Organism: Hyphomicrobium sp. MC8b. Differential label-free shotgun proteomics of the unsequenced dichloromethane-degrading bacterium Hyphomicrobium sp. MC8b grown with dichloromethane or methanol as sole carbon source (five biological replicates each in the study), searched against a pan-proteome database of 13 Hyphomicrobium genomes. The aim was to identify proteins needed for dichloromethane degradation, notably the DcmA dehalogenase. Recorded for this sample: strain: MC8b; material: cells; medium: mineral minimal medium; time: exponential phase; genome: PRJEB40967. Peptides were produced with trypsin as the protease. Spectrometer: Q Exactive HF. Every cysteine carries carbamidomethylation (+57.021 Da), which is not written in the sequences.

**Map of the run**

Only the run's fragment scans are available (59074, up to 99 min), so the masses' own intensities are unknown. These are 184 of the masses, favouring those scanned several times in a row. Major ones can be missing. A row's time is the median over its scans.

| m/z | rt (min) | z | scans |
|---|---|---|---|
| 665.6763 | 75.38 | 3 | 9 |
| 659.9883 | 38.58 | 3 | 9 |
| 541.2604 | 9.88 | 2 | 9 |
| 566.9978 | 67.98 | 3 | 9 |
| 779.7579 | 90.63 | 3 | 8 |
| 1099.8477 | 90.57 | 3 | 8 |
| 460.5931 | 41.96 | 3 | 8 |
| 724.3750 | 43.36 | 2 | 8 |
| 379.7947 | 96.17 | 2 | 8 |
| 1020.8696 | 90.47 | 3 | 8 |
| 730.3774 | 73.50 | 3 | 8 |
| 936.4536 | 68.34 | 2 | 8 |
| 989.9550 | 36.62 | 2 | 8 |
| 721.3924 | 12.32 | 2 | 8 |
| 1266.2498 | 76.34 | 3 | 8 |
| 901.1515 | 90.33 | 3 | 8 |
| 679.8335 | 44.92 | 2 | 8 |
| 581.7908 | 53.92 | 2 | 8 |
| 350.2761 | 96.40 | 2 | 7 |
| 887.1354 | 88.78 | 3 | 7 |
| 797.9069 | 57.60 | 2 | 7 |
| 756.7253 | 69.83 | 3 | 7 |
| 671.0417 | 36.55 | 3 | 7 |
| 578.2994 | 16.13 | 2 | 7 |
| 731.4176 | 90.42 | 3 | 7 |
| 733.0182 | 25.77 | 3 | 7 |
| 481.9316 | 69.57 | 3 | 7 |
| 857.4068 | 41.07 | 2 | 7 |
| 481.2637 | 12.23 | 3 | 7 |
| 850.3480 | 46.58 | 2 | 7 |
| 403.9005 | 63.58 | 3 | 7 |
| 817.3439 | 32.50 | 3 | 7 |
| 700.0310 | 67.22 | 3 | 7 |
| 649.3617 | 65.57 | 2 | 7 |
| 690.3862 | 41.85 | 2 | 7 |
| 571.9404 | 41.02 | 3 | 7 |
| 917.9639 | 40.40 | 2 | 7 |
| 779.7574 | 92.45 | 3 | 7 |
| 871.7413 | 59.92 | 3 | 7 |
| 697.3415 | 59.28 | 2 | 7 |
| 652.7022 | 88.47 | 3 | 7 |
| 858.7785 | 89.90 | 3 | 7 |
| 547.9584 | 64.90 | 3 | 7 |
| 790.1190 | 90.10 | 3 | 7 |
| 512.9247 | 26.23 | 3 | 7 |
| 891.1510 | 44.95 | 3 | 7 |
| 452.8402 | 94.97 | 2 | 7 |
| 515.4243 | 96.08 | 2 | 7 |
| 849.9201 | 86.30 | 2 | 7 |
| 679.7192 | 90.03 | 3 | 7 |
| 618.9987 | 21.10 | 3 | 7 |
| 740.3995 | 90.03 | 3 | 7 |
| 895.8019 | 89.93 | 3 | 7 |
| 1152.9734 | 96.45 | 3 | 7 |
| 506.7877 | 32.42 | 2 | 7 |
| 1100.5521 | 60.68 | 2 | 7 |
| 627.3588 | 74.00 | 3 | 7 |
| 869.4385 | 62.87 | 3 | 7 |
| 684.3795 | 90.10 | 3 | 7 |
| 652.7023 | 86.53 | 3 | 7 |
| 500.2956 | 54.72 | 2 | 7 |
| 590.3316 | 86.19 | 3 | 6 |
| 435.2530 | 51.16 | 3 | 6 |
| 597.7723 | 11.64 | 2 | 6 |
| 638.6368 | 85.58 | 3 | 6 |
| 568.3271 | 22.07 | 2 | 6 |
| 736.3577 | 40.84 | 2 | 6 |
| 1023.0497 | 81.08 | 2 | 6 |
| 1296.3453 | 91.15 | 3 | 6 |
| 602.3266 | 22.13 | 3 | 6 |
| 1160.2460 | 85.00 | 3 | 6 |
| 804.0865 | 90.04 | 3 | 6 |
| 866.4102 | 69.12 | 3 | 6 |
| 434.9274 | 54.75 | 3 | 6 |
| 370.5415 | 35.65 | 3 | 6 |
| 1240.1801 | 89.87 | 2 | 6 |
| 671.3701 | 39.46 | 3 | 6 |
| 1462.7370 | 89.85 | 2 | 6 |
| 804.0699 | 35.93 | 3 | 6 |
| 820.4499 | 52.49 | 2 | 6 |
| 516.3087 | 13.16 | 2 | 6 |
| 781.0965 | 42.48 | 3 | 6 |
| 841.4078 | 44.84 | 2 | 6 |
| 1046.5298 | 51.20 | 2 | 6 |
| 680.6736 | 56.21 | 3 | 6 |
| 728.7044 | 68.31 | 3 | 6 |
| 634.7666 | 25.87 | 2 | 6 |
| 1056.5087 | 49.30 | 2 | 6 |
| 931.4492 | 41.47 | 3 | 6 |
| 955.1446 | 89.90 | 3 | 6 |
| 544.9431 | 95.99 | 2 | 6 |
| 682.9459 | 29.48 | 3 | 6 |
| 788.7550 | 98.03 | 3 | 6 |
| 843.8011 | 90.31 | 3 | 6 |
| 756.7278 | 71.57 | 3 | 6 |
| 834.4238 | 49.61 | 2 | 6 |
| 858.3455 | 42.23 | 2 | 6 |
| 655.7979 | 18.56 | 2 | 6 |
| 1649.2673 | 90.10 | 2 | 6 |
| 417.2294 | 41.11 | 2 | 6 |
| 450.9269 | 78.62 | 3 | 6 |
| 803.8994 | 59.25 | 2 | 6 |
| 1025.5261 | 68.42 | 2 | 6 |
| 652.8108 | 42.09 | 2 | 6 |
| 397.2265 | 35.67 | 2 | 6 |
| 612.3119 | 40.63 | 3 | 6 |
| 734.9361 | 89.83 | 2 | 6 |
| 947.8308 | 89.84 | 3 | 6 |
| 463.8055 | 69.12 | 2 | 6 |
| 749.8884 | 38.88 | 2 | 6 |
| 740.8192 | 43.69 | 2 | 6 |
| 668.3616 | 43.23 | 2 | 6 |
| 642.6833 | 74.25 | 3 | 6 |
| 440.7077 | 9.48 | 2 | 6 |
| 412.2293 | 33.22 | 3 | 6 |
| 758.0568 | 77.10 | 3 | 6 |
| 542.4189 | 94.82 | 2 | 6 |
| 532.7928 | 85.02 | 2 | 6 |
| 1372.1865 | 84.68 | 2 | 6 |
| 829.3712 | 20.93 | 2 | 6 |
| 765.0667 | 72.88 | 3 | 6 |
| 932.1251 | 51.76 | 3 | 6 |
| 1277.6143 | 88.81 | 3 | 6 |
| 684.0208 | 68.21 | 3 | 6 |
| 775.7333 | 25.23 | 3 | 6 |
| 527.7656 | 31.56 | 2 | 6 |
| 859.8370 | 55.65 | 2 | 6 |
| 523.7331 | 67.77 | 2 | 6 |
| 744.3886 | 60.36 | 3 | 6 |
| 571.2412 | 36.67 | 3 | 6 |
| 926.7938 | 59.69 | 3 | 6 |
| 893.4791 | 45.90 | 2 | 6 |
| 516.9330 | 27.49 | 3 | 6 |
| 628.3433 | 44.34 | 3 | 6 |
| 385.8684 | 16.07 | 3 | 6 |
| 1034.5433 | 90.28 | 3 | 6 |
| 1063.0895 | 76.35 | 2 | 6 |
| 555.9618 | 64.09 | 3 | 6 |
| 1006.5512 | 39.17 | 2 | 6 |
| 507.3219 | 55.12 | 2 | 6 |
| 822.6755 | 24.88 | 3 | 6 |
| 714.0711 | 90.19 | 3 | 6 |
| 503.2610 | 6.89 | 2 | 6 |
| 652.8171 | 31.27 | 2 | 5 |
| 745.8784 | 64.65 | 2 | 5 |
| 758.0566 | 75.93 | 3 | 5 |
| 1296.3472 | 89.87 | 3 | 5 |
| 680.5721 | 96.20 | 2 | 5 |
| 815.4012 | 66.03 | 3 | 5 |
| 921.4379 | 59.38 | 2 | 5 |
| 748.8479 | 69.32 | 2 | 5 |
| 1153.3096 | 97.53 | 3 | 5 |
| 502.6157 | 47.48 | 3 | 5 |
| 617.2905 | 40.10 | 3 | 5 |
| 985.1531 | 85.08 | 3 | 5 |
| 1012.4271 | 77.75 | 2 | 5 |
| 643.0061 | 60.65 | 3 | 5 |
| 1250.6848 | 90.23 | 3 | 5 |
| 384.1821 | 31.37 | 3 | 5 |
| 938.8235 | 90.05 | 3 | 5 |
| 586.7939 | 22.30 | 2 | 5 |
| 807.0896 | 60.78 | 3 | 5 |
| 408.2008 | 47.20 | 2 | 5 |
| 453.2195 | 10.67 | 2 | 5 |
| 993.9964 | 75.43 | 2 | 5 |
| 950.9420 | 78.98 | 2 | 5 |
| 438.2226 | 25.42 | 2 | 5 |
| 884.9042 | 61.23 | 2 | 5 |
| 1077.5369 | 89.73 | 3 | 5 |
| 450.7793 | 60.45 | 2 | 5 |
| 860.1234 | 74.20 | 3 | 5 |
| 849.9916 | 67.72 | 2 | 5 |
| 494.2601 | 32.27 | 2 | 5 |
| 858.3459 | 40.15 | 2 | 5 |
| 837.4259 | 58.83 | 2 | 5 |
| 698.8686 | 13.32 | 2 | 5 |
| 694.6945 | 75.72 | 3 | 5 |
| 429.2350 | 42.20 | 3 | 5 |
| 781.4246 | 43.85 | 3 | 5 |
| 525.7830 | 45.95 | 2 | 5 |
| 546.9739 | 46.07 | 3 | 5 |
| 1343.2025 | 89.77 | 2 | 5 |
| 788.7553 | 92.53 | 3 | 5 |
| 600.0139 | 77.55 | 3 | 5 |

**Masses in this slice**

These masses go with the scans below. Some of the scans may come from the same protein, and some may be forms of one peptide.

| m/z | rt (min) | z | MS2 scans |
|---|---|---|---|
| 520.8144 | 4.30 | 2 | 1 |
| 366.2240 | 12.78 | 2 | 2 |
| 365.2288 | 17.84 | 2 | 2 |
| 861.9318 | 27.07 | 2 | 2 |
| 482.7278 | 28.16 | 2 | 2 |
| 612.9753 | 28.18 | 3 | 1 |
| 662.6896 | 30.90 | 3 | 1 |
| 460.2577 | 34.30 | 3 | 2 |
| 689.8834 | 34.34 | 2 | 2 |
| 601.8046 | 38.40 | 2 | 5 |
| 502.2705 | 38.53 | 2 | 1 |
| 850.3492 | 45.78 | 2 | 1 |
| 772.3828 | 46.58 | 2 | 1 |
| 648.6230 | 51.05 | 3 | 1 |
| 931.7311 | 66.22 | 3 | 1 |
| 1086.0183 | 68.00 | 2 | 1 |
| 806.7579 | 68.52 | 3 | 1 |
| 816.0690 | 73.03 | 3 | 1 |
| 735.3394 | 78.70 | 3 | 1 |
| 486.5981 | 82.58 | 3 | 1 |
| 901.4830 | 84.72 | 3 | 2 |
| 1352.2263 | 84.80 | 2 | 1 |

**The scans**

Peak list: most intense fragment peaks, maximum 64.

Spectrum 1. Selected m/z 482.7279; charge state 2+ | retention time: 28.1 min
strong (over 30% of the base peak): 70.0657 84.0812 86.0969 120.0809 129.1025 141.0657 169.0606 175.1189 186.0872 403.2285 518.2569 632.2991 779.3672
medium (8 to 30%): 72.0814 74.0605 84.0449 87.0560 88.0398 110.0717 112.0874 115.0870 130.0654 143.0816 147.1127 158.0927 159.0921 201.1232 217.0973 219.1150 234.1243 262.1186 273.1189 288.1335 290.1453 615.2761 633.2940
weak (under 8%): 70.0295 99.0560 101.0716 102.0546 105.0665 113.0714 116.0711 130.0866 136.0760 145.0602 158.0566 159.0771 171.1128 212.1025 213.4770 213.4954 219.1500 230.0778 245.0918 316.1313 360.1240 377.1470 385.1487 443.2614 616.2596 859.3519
Top hit: ANFNDIDR (almost certain, 99%)
From: 2-isopropylmalate synthase (leuA, A0A1I7N3Z1, Hyphomicrobium facile)
Ion assignments: 175.12 = y1, 120.08 = immonium F, 186.09 = b2, 403.23 = y3, 169.06 = b2-NH3, 86.10 = immonium L/I, 518.26 = y4, 632.30 = y5, 779.37 = y6, 290.15 = y2, 158.09 = a2, 615.28 = y5-NH3, 112.09 = immonium R-NH3, 88.04 = immonium D, 262.12 = int. NF, 234.12 = int. NF-CO, 87.06 = immonium N, 273.12 = y2-NH3, 377.15 = int. FND, 316.13 = b3-NH3, 230.08 = int. ND

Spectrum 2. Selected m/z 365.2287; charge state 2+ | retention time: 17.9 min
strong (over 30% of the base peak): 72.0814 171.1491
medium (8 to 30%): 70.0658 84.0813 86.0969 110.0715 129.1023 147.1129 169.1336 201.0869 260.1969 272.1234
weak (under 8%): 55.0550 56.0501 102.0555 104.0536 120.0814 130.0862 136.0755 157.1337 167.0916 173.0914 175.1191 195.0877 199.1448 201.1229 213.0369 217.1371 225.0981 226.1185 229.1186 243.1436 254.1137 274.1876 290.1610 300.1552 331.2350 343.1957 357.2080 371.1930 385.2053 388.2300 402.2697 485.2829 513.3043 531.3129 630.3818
Top hit: VVEAAIK (almost certain, 99%)
From: 2-isopropylmalate synthase (leuA, A0A1I7N3Z1, Hyphomicrobium facile)
Ion assignments: 72.08 = immonium V, 171.15 = a2, 86.10 = immonium L/I, 272.12 = int. EAA, 147.11 = y1, 129.10 = y1-H2O, 84.08 = immonium K-NH3, 260.20 = y2, 201.09 = int. EA, 130.09 = y1-NH3, 300.16 = int. VEA, 531.31 = y5, 402.27 = y4, 371.19 = int. VEAA, 254.11 = int. EAA-H2O, 199.14 = b2, 331.24 = y3, 229.12 = int. VE, 513.30 = y5-H2O, 385.21 = int. EAAI, 173.09 = int. EA-CO, 630.38 = y6, 201.12 = int. VE-CO, 102.06 = immonium E

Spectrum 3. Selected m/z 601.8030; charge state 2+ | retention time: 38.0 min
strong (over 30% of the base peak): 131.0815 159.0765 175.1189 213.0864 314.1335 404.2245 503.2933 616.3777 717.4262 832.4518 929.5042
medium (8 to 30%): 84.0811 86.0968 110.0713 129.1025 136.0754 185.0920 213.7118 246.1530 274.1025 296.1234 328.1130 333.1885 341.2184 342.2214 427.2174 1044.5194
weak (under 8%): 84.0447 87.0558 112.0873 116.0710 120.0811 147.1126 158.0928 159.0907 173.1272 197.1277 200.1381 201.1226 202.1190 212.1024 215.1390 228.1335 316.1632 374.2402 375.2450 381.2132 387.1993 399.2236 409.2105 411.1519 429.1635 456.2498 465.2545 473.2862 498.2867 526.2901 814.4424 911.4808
Top hit: SADPDTLVASAR (almost certain, 99%)
From: a variant or close relative of 2-isopropylmalate synthase (leuA, A0A1I7N3Z1, Hyphomicrobium facile)
Ion assignments: 929.50 = y9, 131.08 = a2, 503.29 = y5, 159.08 = b2, 717.43 = y7, 404.22 = y4, 832.45 = y8, 213.09 = int. DP, 616.38 = y6, 175.12 = y1, 314.13 = int. PDT, 274.10 = b3, 86.10 = immonium L/I, 185.09 = int. DP-CO, 333.19 = y3, 328.11 = int. DPD, 296.12 = int. PDT-H2O, 427.22 = int. PDTL, 246.15 = y2, 814.44 = y8-H2O, 316.16 = y3-NH3, 456.25 = y9-H2O(2+), 215.14 = int. TL, 158.09 = y1-NH3, 526.29 = int. PDTLV, 465.25 = y9(2+), 197.13 = int. TL-H2O, 112.09 = immonium R-NH3, 387.20 = y4-NH3, 429.16 = int. DPDT

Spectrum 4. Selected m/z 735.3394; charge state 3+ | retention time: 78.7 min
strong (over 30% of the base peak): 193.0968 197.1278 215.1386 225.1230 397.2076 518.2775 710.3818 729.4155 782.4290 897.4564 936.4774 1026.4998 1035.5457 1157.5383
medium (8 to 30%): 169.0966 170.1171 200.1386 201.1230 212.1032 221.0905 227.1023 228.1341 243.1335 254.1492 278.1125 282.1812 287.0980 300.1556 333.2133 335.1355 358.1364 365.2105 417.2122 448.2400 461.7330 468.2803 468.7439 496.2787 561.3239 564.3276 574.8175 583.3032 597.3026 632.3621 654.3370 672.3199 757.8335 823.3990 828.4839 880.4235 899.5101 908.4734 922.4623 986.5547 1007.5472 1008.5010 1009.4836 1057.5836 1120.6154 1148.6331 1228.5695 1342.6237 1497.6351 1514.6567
Top hit: ELGYNLGDNAMEDAFNRFK (almost certain, 99%)
From: a variant or close relative of 2-isopropylmalate synthase (leuA, A0A1I7N3Z1, Hyphomicrobium facile)
Ion assignments: 215.14 = a2, 782.43 = y6, 1026.50 = y8, 1157.54 = y9, 897.46 = y7, 225.12 = b2-H2O, 335.14 = int. GYN, 1514.66 = y13, 1342.62 = y11, 1228.57 = y10, 564.33 = y4, 1009.48 = y8-NH3, 1008.50 = y8-H2O, 358.14 = int. GDNA, 880.42 = y7-NH3, 757.83 = y13(2+), 300.16 = b3, 287.10 = int. GDN, 243.13 = b2, 1497.64 = y13-NH3

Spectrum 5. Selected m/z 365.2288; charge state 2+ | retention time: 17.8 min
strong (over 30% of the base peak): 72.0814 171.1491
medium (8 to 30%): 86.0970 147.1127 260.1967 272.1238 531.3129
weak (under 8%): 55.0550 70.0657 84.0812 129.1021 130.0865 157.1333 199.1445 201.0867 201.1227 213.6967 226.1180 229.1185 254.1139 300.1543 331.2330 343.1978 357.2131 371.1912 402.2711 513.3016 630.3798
The same precursor as scan 2 and at about the same time. Shared peaks include that scan's b2, y1, y2, y3, y4, y5 and y6.
Top hit: VVEAAIK (almost certain, 99%)
From: 2-isopropylmalate synthase (leuA, A0A1I7N3Z1, Hyphomicrobium facile)
Ion assignments: 72.08 = immonium V, 171.15 = a2, 147.11 = y1, 272.12 = int. EAA, 86.10 = immonium L/I, 260.20 = y2, 531.31 = y5, 129.10 = y1-H2O, 201.09 = int. EA, 402.27 = y4, 130.09 = y1-NH3, 300.15 = int. VEA, 199.14 = b2, 254.11 = int. EAA-H2O, 371.19 = int. VEAA, 331.23 = y3, 84.08 = immonium K-NH3, 229.12 = int. VE, 630.38 = y6, 513.30 = y5-H2O, 201.12 = int. VE-CO

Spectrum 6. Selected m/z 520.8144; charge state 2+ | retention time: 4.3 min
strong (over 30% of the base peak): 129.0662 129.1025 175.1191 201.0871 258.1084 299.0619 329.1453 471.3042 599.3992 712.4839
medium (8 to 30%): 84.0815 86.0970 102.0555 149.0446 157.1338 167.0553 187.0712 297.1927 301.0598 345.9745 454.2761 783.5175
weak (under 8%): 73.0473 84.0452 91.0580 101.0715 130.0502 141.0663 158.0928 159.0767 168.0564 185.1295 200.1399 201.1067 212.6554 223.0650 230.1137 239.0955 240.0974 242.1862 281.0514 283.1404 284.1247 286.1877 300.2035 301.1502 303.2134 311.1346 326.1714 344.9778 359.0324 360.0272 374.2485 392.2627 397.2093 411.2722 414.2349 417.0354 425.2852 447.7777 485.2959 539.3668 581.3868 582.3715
Top hit: AGEAIKPAKR (almost certain, 99%)
From: 2-isopropylmalate synthase (leuA, A0A1I7N3Z1, Hyphomicrobium facile)
Ion assignments: 471.30 = y4, 599.40 = y5, 258.11 = b3, 329.15 = b4, 175.12 = y1, 712.48 = y6, 129.07 = b2, 201.09 = int. EA, 102.06 = immonium E, 783.52 = y7, 187.07 = int. GE, 86.10 = immonium L/I, 454.28 = y4-NH3, 297.19 = int. KPA, 84.08 = immonium K-NH3, 157.13 = int. AI-CO, 300.20 = y5(2+), 301.15 = a4, 485.30 = y9(2+), 230.11 = a3, 392.26 = y7(2+), 242.19 = int. IK, 101.07 = a2, 240.10 = b3-H2O, 286.19 = y2-NH3, 447.78 = y8-H2O(2+), 311.13 = b4-H2O, 374.25 = y3, 425.29 = int. KPAK, 582.37 = y5-NH3, 158.09 = y1-NH3, 200.14 = int. AK, 159.08 = int. GE-CO, 84.05 = immonium E-H2O, 185.13 = int. AI, 303.21 = y2

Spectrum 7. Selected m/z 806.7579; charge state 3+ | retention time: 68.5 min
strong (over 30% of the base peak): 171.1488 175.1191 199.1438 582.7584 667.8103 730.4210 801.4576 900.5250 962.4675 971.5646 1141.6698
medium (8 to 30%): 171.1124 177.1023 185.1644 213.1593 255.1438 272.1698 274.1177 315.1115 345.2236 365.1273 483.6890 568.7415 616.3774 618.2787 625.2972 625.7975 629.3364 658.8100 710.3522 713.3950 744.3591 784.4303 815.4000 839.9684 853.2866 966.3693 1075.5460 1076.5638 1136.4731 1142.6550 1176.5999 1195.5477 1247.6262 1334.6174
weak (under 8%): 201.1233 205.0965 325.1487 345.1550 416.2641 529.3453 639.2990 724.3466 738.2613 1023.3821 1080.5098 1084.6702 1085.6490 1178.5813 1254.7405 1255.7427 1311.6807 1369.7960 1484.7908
Top hit: VVISTHCHDDLGLAVANSLAGVR[Methyl] (about even, 50%)
From: 2-isopropylmalate synthase (leuA, A0A1I7N3Z1, Hyphomicrobium facile), if the peptide is right
Ion assignments: 801.46 = y8, 667.81 = b12(2+), 971.56 = y10, 900.53 = y9, 171.15 = a2, 730.42 = y7, 199.14 = b2, 582.76 = b10(2+), 1141.67 = y12, 616.38 = y6, 171.11 = int. LG, 1334.62 = b12, 185.16 = int. VI-CO, 713.40 = y7-NH3, 658.81 = b12-H2O(2+), 784.43 = y8-NH3, 345.22 = y3, 213.16 = int. VI, 529.35 = y5, 639.30 = b11(2+), 1255.74 = y13 isotope, 201.12 = int. IS, 724.35 = b13(2+), 416.26 = y4, 1484.79 = y15, 1254.74 = y13

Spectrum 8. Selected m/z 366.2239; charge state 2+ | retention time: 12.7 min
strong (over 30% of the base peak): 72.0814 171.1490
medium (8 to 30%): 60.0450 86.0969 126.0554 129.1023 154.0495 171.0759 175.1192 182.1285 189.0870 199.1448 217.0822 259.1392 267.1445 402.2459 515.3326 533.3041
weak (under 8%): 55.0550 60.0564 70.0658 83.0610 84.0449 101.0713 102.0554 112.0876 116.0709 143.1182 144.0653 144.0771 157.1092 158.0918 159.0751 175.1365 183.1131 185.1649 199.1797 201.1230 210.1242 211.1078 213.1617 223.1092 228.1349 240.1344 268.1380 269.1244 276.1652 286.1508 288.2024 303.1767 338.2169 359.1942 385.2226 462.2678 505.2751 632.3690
Top hit: VVASVTR (highly likely, 95%)
From: 2-isopropylmalate synthase (leuA, A0A1I7N3Z1, Hyphomicrobium facile)
Ion assignments: 72.08 = immonium V, 171.15 = a2, 175.12 = y1, 533.30 = y5, 259.14 = y2-NH3, 199.14 = b2, 60.05 = immonium S, 462.27 = y4, 158.09 = y1-NH3, 183.11 = int. VT-H2O, 112.09 = immonium R-NH3, 276.17 = y2, 632.37 = y6, 159.08 = int. AS, 201.12 = int. VT, 359.19 = int. ASVT, 157.11 = y1-H2O

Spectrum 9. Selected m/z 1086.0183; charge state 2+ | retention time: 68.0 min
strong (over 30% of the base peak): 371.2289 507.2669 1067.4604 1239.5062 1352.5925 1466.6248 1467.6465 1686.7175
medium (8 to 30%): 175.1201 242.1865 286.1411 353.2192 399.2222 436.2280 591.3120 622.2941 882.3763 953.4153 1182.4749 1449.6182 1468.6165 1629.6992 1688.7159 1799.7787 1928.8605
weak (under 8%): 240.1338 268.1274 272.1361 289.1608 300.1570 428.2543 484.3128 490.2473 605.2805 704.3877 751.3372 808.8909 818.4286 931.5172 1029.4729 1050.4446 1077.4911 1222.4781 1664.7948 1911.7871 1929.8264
Top hit: LKELGYNLGDNAMEDAFNR with an M+1 precursor (almost certain, 99%)
From: a variant or close relative of 2-isopropylmalate synthase (leuA, A0A1I7N3Z1, Hyphomicrobium facile)
Ion assignments: 1239.51 = y11, 507.27 = y4, 1067.46 = y9, 1686.72 = y15, 371.23 = b3, 1466.62 = y13, 1352.59 = y12, 1629.70 = y14, 242.19 = b2, 1799.78 = y16, 622.29 = y5, 1182.47 = y10, 953.42 = y8, 882.38 = y7, 353.22 = b3-H2O, 1928.86 = y17, 286.14 = int. LGD, 1449.62 = y13-NH3, 436.23 = y3, 175.12 = y1, 484.31 = b4, 751.34 = y6, 272.14 = y2-NH3, 1050.44 = y9-NH3, 704.39 = b6, 1222.48 = y11-NH3, 818.43 = b7, 931.52 = b8, 300.16 = int. ELG, 289.16 = y2, 490.25 = y4-NH3

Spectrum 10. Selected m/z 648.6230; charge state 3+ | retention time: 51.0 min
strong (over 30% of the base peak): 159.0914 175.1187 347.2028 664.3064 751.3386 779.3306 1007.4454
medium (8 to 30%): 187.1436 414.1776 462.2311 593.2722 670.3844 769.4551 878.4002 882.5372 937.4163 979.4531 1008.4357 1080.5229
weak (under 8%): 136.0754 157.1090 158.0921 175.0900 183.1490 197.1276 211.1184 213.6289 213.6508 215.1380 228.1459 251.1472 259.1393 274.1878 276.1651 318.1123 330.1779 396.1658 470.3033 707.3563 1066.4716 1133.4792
Top hit: ARGYTDDVEWSAMDATR (almost certain, 99%)
From: 2-isopropylmalate synthase (leuA, A0A1I7N3Z1, Hyphomicrobium facile)
Ion assignments: 779.33 = b7, 159.09 = immonium W, 664.31 = b6, 751.34 = y7, 175.12 = y1, 347.20 = y3, 1007.45 = b9, 979.45 = a9, 593.27 = y5, 937.42 = y8, 878.40 = b8, 462.23 = y4, 158.09 = y1-NH3, 1066.47 = y9, 136.08 = immonium Y, 318.11 = int. AMD, 211.12 = b2-NH3, 259.14 = y2-NH3, 276.17 = y2, 157.11 = y1-H2O, 330.18 = y3-NH3, 228.15 = b2

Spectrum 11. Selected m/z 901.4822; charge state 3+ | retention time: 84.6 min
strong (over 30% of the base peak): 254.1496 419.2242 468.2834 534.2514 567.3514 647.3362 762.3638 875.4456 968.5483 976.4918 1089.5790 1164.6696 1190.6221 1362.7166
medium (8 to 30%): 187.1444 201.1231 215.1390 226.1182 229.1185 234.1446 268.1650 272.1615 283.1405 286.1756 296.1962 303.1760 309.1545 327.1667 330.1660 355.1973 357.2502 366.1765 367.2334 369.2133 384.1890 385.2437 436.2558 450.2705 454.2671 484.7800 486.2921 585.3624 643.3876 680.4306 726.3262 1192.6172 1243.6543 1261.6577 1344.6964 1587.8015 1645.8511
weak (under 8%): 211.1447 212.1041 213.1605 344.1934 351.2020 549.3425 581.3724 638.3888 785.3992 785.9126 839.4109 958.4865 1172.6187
Top hit: VTALTVIAGTMGPQSATLTLDIEGQSK (highly likely, 90%)
From: a variant or close relative of 2-isopropylmalate synthase (leuA, A0A1I7N3Z1, Hyphomicrobium facile)
Ion assignments: 419.22 = y4, 254.15 = b3-H2O, 468.28 = b5-H2O, 567.35 = b6-H2O, 1362.72 = y13, 234.14 = y2, 385.24 = b4, 201.12 = b2, 283.14 = int. GPQ, 585.36 = b6, 486.29 = b5, 367.23 = b4-H2O, 272.16 = b3, 286.18 = int. TAL, 268.17 = int. TAL-H2O, 1344.70 = y13-H2O, 680.43 = b7-H2O, 330.17 = int. TLD, 357.25 = a4, 384.19 = int. PQSA, 344.19 = y3-H2O

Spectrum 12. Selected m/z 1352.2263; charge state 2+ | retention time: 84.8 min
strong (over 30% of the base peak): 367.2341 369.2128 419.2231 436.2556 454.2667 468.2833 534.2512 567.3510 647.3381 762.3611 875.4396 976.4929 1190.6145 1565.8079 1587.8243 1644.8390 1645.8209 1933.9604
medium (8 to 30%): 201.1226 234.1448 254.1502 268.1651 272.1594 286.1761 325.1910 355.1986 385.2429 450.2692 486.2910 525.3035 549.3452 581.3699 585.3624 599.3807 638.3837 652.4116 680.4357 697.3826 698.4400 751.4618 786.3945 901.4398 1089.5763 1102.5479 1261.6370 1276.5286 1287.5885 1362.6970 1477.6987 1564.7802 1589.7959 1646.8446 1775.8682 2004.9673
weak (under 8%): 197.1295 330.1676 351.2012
Top hit: VTALTVIAGTMGPQSATLTLDIEGQSK with an M+1 precursor (almost certain, 99%)
From: a variant or close relative of 2-isopropylmalate synthase (leuA, A0A1I7N3Z1, Hyphomicrobium facile)
Ion assignments: 1644.84 = y16, 468.28 = b5-H2O, 1587.82 = y15, 567.35 = b6-H2O, 419.22 = y4, 1933.96 = y19, 367.23 = b4-H2O, 2004.97 = y20, 385.24 = b4, 254.15 = b3-H2O, 1775.87 = y17, 486.29 = b5, 268.17 = int. TAL-H2O, 1362.70 = y13, 201.12 = b2, 585.36 = b6, 698.44 = b7, 234.14 = y2, 680.44 = b7-H2O, 286.18 = int. TAL, 272.16 = b3, 751.46 = b8-H2O, 330.17 = int. TLD

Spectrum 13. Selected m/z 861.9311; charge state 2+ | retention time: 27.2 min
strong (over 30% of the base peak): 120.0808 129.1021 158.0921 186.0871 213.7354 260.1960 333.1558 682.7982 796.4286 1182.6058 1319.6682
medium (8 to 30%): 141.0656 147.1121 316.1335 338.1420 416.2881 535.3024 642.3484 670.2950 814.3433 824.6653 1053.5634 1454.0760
Top hit: NAFAHESGIHQDGVLK (almost certain, 99%)
From: 2-isopropylmalate synthase (leuA, A0A1I7N3Z1, Hyphomicrobium facile)
Ion assignments: 129.10 = y1-H2O, 333.16 = b3, 120.08 = immonium F, 1182.61 = y11, 260.20 = y2, 186.09 = b2, 1319.67 = y12, 682.80 = b13(2+), 158.09 = a2, 796.43 = y7, 147.11 = y1, 416.29 = y4, 1053.56 = y10, 670.30 = b6, 338.14 = int. AHE, 814.34 = b8, 642.35 = y6-NH3

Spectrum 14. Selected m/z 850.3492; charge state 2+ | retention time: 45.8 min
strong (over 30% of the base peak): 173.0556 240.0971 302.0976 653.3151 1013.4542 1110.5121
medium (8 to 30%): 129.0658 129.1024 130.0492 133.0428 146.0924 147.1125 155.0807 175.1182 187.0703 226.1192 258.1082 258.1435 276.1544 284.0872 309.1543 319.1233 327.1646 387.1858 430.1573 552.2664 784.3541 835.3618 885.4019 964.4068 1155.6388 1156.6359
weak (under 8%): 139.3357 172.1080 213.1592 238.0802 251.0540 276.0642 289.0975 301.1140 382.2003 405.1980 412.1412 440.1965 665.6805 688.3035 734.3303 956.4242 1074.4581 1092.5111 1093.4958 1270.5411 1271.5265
Top hit: DGEQCPGATMTFEEK (almost certain, 99%)
From: 2-isopropylmalate synthase (leuA, A0A1I7N3Z1, Hyphomicrobium facile)
Ion assignments: 1110.51 = y10, 302.10 = b3, 653.32 = y5, 1013.45 = y9, 240.10 = int. EQ-H2O, 173.06 = b2, 284.09 = b3-H2O, 430.16 = b4, 129.07 = int. GA, 258.11 = int. EQ, 552.27 = y4, 327.16 = int. PGAT, 885.40 = y7, 129.10 = y1-H2O, 187.07 = int. GE, 226.12 = int. PGA, 387.19 = y3-H2O, 784.35 = y6, 155.08 = int. PG, 147.11 = y1, 276.15 = y2, 258.14 = y2-H2O, 133.04 = immonium C(cam), 412.14 = b4-H2O, 1092.51 = y10-H2O, 289.10 = int. QC, 405.20 = y3, 1270.54 = y11, 1093.50 = y10-NH3

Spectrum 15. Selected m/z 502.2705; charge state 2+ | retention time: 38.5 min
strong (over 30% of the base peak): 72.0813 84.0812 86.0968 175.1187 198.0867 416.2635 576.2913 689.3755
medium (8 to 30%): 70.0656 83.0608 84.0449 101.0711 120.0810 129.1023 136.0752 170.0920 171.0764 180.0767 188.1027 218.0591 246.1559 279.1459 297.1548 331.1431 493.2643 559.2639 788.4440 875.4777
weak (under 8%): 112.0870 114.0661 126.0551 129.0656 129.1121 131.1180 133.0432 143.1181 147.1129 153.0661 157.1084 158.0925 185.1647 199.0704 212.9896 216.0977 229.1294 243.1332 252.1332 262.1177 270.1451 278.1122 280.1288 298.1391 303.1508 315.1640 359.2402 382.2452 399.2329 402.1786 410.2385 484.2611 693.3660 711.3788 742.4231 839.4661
Top hit: QSVICGLAR (almost certain, 99%)
From: 2-isopropylmalate synthase (leuA, A0A1I7N3Z1, Hyphomicrobium facile)
Ion assignments: 86.10 = immonium L/I, 576.29 = y5, 72.08 = immonium V, 689.38 = y6, 198.09 = b2-H2O, 175.12 = y1, 416.26 = y4, 788.44 = y7, 331.14 = int. ICG, 297.15 = b3-H2O, 84.04 = immonium Q-NH3, 101.07 = a1, 188.10 = a2, 875.48 = y8, 246.16 = y2, 493.26 = parent-H2O(2+), 218.06 = int. CG, 559.26 = y5-NH3, 158.09 = y1-NH3, 133.04 = immonium C(cam), 229.13 = y2-NH3, 216.10 = b2, 112.09 = immonium R-NH3, 315.16 = b3, 199.07 = b2-NH3, 402.18 = int. CGLA, 399.23 = y4-NH3, 298.14 = b3-NH3, 157.11 = y1-H2O, 129.11 = immonium R, 359.24 = y3, 410.24 = b4-H2O

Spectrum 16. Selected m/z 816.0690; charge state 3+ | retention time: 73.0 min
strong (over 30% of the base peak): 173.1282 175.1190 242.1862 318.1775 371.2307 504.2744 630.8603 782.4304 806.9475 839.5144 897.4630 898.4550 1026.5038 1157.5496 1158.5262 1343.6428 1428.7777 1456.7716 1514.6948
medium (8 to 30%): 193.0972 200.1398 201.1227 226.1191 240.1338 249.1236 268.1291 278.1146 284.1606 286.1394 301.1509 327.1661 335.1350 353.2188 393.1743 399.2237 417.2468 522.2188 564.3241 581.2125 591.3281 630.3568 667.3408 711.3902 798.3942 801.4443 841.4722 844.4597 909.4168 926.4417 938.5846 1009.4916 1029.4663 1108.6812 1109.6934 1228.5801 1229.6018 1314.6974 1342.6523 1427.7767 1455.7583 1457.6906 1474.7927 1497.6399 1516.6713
Top hit: LKELGYNLGDNAMEDAFNRFK with an M+1 precursor (almost certain, 99%)
From: a variant or close relative of 2-isopropylmalate synthase (leuA, A0A1I7N3Z1, Hyphomicrobium facile)
Ion assignments: 782.43 = y6, 1026.50 = y8, 1157.55 = y9, 1514.69 = y13, 371.23 = b3, 897.46 = y7, 242.19 = b2, 286.14 = int. LGD, 711.39 = y5, 564.32 = y4, 1497.64 = y13-NH3, 335.14 = int. GYN, 1009.49 = y8-NH3, 1228.58 = y10, 1029.47 = y18-NH3(2+), 353.22 = b3-H2O

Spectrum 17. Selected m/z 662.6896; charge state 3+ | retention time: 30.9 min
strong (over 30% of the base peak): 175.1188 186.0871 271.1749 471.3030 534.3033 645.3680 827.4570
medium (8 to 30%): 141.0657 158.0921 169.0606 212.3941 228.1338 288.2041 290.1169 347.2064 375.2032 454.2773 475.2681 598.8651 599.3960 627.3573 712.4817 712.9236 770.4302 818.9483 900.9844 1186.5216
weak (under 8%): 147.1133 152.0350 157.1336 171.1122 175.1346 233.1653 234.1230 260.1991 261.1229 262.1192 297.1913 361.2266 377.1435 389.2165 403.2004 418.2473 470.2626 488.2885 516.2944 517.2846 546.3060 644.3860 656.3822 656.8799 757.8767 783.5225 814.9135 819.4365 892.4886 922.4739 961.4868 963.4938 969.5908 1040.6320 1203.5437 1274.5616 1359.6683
Against scan 6, the neutral mass is about 945.43 Da heavier. Recurring here: that scan's y1, y4, y5, y6 and y7. Moved by the same mass: that scan's b3 to 1203.54 (b11 here), b4 to 1274.56 (b12 here).
Top hit: ANFNDIDRAGEAIKPAKR (almost certain, 99%)
From: 2-isopropylmalate synthase (leuA, A0A1I7N3Z1, Hyphomicrobium facile)
Ion assignments: 175.12 = y1, 471.30 = y4, 186.09 = b2, 827.46 = y15(2+), 599.40 = y5, 712.92 = y13(2+), 900.98 = y16(2+), 598.87 = y11(2+), 169.06 = b2-NH3, 770.43 = y14(2+), 158.09 = a2, 818.95 = y15-NH3(2+), 712.48 = y6, 454.28 = y4-NH3, 1186.52 = b11-NH3, 783.52 = y7, 1203.54 = b11, 1274.56 = b12, 892.49 = y16-NH3(2+), 1040.63 = y10, 969.59 = y9, 234.12 = int. NF-CO, 656.88 = y12(2+) isotope, 297.19 = int. KPA, 656.38 = y12(2+), 262.12 = int. NF, 377.14 = int. FND

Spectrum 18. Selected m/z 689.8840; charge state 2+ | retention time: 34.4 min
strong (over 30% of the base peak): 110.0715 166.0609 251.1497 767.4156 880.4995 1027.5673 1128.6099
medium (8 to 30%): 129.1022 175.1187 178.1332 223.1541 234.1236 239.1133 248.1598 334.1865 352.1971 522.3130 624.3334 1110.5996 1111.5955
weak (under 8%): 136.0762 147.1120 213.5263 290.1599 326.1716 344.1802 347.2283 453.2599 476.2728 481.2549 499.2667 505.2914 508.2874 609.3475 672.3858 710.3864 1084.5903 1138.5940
Top hit: IHTFIGTSPLHR (almost certain, 99%)
From: 2-isopropylmalate synthase (leuA, A0A1I7N3Z1, Hyphomicrobium facile)
Ion assignments: 251.15 = b2, 1128.61 = y10, 110.07 = immonium H, 767.42 = y7, 1027.57 = y9, 880.50 = y8, 175.12 = y1, 239.11 = int. HT, 352.20 = b3, 223.15 = a2, 624.33 = y11-H2O(2+), 1111.60 = y10-NH3, 1110.60 = y10-H2O, 522.31 = y4, 334.19 = b3-H2O, 481.25 = b4-H2O, 609.35 = y5, 710.39 = y6, 505.29 = y4-NH3, 499.27 = b4

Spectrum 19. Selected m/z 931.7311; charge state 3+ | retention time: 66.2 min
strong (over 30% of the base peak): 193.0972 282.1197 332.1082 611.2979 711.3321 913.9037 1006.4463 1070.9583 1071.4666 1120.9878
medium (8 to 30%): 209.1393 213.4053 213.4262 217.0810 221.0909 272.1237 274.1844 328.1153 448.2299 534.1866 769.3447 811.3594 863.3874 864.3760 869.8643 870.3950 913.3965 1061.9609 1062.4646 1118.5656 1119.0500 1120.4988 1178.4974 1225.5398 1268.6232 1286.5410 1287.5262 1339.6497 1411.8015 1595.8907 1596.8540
Top hit: GYTDDVEWSAMDATRTEHDYLCR with an M+2 precursor (highly likely, 90%)
From: 2-isopropylmalate synthase (leuA, A0A1I7N3Z1, Hyphomicrobium facile)
Ion assignments: 193.10 = a2, 611.30 = y4, 1071.47 = y17(2+) isotope, 1006.45 = y16(2+), 913.90 = y15(2+) isotope, 1070.96 = y17(2+), 711.33 = y11(2+), 332.11 = int. TDD, 1062.46 = y17-NH3(2+), 913.40 = y15(2+), 221.09 = b2, 1061.96 = y17-H2O(2+), 534.19 = b5-H2O, 1120.50 = y18(2+), 863.39 = y6, 448.23 = y3, 217.08 = int. TD

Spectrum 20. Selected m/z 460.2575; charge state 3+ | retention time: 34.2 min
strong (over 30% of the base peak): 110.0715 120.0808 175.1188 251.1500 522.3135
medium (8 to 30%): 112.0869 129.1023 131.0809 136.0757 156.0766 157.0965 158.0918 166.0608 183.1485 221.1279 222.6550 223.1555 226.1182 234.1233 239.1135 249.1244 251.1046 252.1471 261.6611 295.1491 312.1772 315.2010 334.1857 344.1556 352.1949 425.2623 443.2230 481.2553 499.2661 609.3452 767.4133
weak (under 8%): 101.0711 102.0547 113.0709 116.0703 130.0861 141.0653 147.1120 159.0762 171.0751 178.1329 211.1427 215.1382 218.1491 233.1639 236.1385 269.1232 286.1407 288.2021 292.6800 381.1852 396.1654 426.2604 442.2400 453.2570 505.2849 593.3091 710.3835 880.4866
The same neutral mass as scan 18, at another charge and at about the same time. Shared peaks include that scan's b2, b3, b4, y1, y4, y5 and y7.
Top hit: IHTFIGTSPLHR (almost certain, 99%)
From: 2-isopropylmalate synthase (leuA, A0A1I7N3Z1, Hyphomicrobium facile)
Ion assignments: 175.12 = y1, 110.07 = immonium H, 522.31 = y4, 251.15 = b2, 120.08 = immonium F, 425.26 = y3, 312.18 = y2, 221.13 = int. TF-CO, 261.66 = y4(2+), 609.35 = y5, 767.41 = y7, 239.11 = int. HT, 352.19 = b3, 295.15 = y2-NH3, 158.09 = y1-NH3, 112.09 = immonium R-NH3, 183.15 = int. PL-CO, 249.12 = int. TF, 223.16 = a2, 499.27 = b4, 131.08 = int. GT-CO, 334.19 = b3-H2O, 481.26 = b4-H2O, 505.28 = y4-NH3, 141.07 = int. GT-H2O, 159.08 = int. GT, 286.14 = int. TSP, 211.14 = int. PL

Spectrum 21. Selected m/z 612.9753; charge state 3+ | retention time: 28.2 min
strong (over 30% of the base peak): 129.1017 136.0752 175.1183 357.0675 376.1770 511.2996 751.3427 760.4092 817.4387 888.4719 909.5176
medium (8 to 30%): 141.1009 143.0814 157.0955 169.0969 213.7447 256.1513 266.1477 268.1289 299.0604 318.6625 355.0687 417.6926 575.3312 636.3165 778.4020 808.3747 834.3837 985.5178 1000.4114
Top hit: HRQVDDTPAGGGAGMVLR (highly likely, 90%)
From: tRNA (guanine-N(1)-)-methyltransferase (trmD, A0A1I7NT66, Hyphomicrobium facile)
Ion assignments: 817.44 = y9, 888.47 = y10, 751.34 = b6, 175.12 = y1, 760.41 = y8, 376.18 = b6(2+), 636.32 = b5, 985.52 = y11, 575.33 = y5, 417.69 = b7-H2O(2+), 169.10 = int. PA, 834.38 = b7-H2O, 318.66 = b5(2+), 141.10 = int. PA-CO

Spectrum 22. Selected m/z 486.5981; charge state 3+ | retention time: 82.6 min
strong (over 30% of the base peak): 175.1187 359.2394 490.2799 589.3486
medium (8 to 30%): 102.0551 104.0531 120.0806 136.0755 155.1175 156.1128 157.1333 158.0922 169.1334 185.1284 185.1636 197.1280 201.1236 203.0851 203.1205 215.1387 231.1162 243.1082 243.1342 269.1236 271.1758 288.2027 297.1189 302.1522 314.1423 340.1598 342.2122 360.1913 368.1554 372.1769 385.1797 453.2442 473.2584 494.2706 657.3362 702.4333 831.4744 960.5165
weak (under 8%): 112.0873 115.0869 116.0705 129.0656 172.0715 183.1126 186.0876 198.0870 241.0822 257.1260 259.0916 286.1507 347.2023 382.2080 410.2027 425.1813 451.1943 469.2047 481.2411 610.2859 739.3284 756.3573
Top hit: AGNAALEEIVMAIR (almost certain, 99%)
From: 2-isopropylmalate synthase (leuA, A0A1I7N3Z1, Hyphomicrobium facile)
Ion assignments: 490.28 = y4, 589.35 = y5, 175.12 = y1, 359.24 = y3, 157.13 = int. AL-CO, 102.06 = immonium E, 243.11 = b3, 702.43 = y6, 158.09 = y1-NH3, 297.12 = b4-NH3, 271.18 = y2-NH3, 185.13 = int. AL, 368.16 = b5-NH3, 314.14 = b4, 342.21 = y3-NH3, 288.20 = y2, 831.47 = y7, 203.09 = int. MA, 104.05 = immonium M, 243.13 = int. LE, 302.15 = int. VMA, 203.12 = int. VM-CO, 372.18 = int. LEE, 231.12 = int. VM, 385.18 = b5, 473.26 = y4-NH3, 215.14 = int. LE-CO, 960.52 = y8, 129.07 = b2, 259.09 = int. EE, 186.09 = int. NA, 172.07 = int. GN, 241.08 = int. EE-H2O, 481.24 = b6-NH3, 610.29 = b7-NH3, 257.13 = int. NAA, 286.15 = a4, 739.33 = b8-NH3, 756.36 = b8, 112.09 = immonium R-NH3

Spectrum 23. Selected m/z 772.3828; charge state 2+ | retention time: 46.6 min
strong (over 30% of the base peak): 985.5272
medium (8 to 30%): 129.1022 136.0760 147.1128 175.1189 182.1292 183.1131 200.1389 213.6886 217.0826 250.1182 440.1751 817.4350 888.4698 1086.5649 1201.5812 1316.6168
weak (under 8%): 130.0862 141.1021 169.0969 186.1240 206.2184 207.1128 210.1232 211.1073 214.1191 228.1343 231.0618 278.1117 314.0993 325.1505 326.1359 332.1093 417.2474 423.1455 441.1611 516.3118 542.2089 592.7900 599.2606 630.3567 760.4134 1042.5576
Against scan 21, the neutral mass is about 293.15 Da lighter. Shared peaks include scan 21's y1, y8, y9, y10 and y11.
Top hit: QVDDTPAGGGAGMVLR (almost certain, 99%)
From: tRNA (guanine-N(1)-)-methyltransferase (trmD, A0A1I7NT66, Hyphomicrobium facile)
Ion assignments: 985.53 = y11, 817.44 = y9, 200.14 = a2, 175.12 = y1, 1086.56 = y12, 888.47 = y10, 1316.62 = y14, 440.18 = b4-H2O, 217.08 = int. DT, 332.11 = int. DDT, 542.21 = b5-NH3, 141.10 = int. PA-CO, 760.41 = y8, 441.16 = b4-NH3, 210.12 = b2-H2O, 325.15 = b3-H2O, 169.10 = int. PA, 228.13 = b2, 326.14 = b3-NH3, 211.11 = b2-NH3, 231.06 = int. DD, 592.79 = y13-NH3(2+), 314.10 = int. DDT-H2O

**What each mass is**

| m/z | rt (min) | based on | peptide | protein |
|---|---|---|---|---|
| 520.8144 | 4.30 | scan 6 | AGEAIKPAKR | leuA |
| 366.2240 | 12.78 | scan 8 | VVASVTR | leuA |
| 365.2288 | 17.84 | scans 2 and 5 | VVEAAIK | leuA |
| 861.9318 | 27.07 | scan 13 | NAFAHESGIHQDGVLK | leuA |
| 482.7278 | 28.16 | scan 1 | ANFNDIDR | leuA |
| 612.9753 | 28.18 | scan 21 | HRQVDDTPAGGGAGMVLR | trmD |
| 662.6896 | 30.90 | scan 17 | ANFNDIDRAGEAIKPAKR | leuA |
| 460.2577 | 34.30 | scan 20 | IHTFIGTSPLHR | leuA |
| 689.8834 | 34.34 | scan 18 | IHTFIGTSPLHR | leuA |
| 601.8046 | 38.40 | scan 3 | SADPDTLVASAR | a variant or close relative of leuA |
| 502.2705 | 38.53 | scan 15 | QSVICGLAR | leuA |
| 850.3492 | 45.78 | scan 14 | DGEQCPGATMTFEEK | leuA |
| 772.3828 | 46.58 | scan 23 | QVDDTPAGGGAGMVLR | trmD |
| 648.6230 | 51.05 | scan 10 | ARGYTDDVEWSAMDATR | leuA |
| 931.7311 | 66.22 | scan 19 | GYTDDVEWSAMDATRTEHDYLCR with an M+2 precursor | leuA |
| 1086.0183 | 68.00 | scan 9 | LKELGYNLGDNAMEDAFNR with an M+1 precursor | a variant or close relative of leuA |
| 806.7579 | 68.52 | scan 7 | VVISTHCHDDLGLAVANSLAGVR[Methyl] (only a guess) | leuA, if the peptide is right |
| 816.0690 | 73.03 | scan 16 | LKELGYNLGDNAMEDAFNRFK with an M+1 precursor | a variant or close relative of leuA |
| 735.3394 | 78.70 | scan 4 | ELGYNLGDNAMEDAFNRFK | a variant or close relative of leuA |
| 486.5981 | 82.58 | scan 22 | AGNAALEEIVMAIR | leuA |
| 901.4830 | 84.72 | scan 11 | VTALTVIAGTMGPQSATLTLDIEGQSK | a variant or close relative of leuA |
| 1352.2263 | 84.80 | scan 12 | VTALTVIAGTMGPQSATLTLDIEGQSK with an M+1 precursor | a variant or close relative of leuA |

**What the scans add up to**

- Scans 1, 2, 3, 4, 5, 6, 8, 9, 10, 11, 12, 13, 14, 15, 16, 17, 18, 19, 20 and 22: 17 peptides of 2-isopropylmalate synthase (leuA, A0A1I7N3Z1, Hyphomicrobium facile) or of its close relatives. Scan 7 may belong here too.
- Scans 21 and 23: 2 peptides of tRNA (guanine-N(1)-)-methyltransferase (trmD, A0A1I7NT66, Hyphomicrobium facile). These scans cover residues 58-75 of its 242 residues.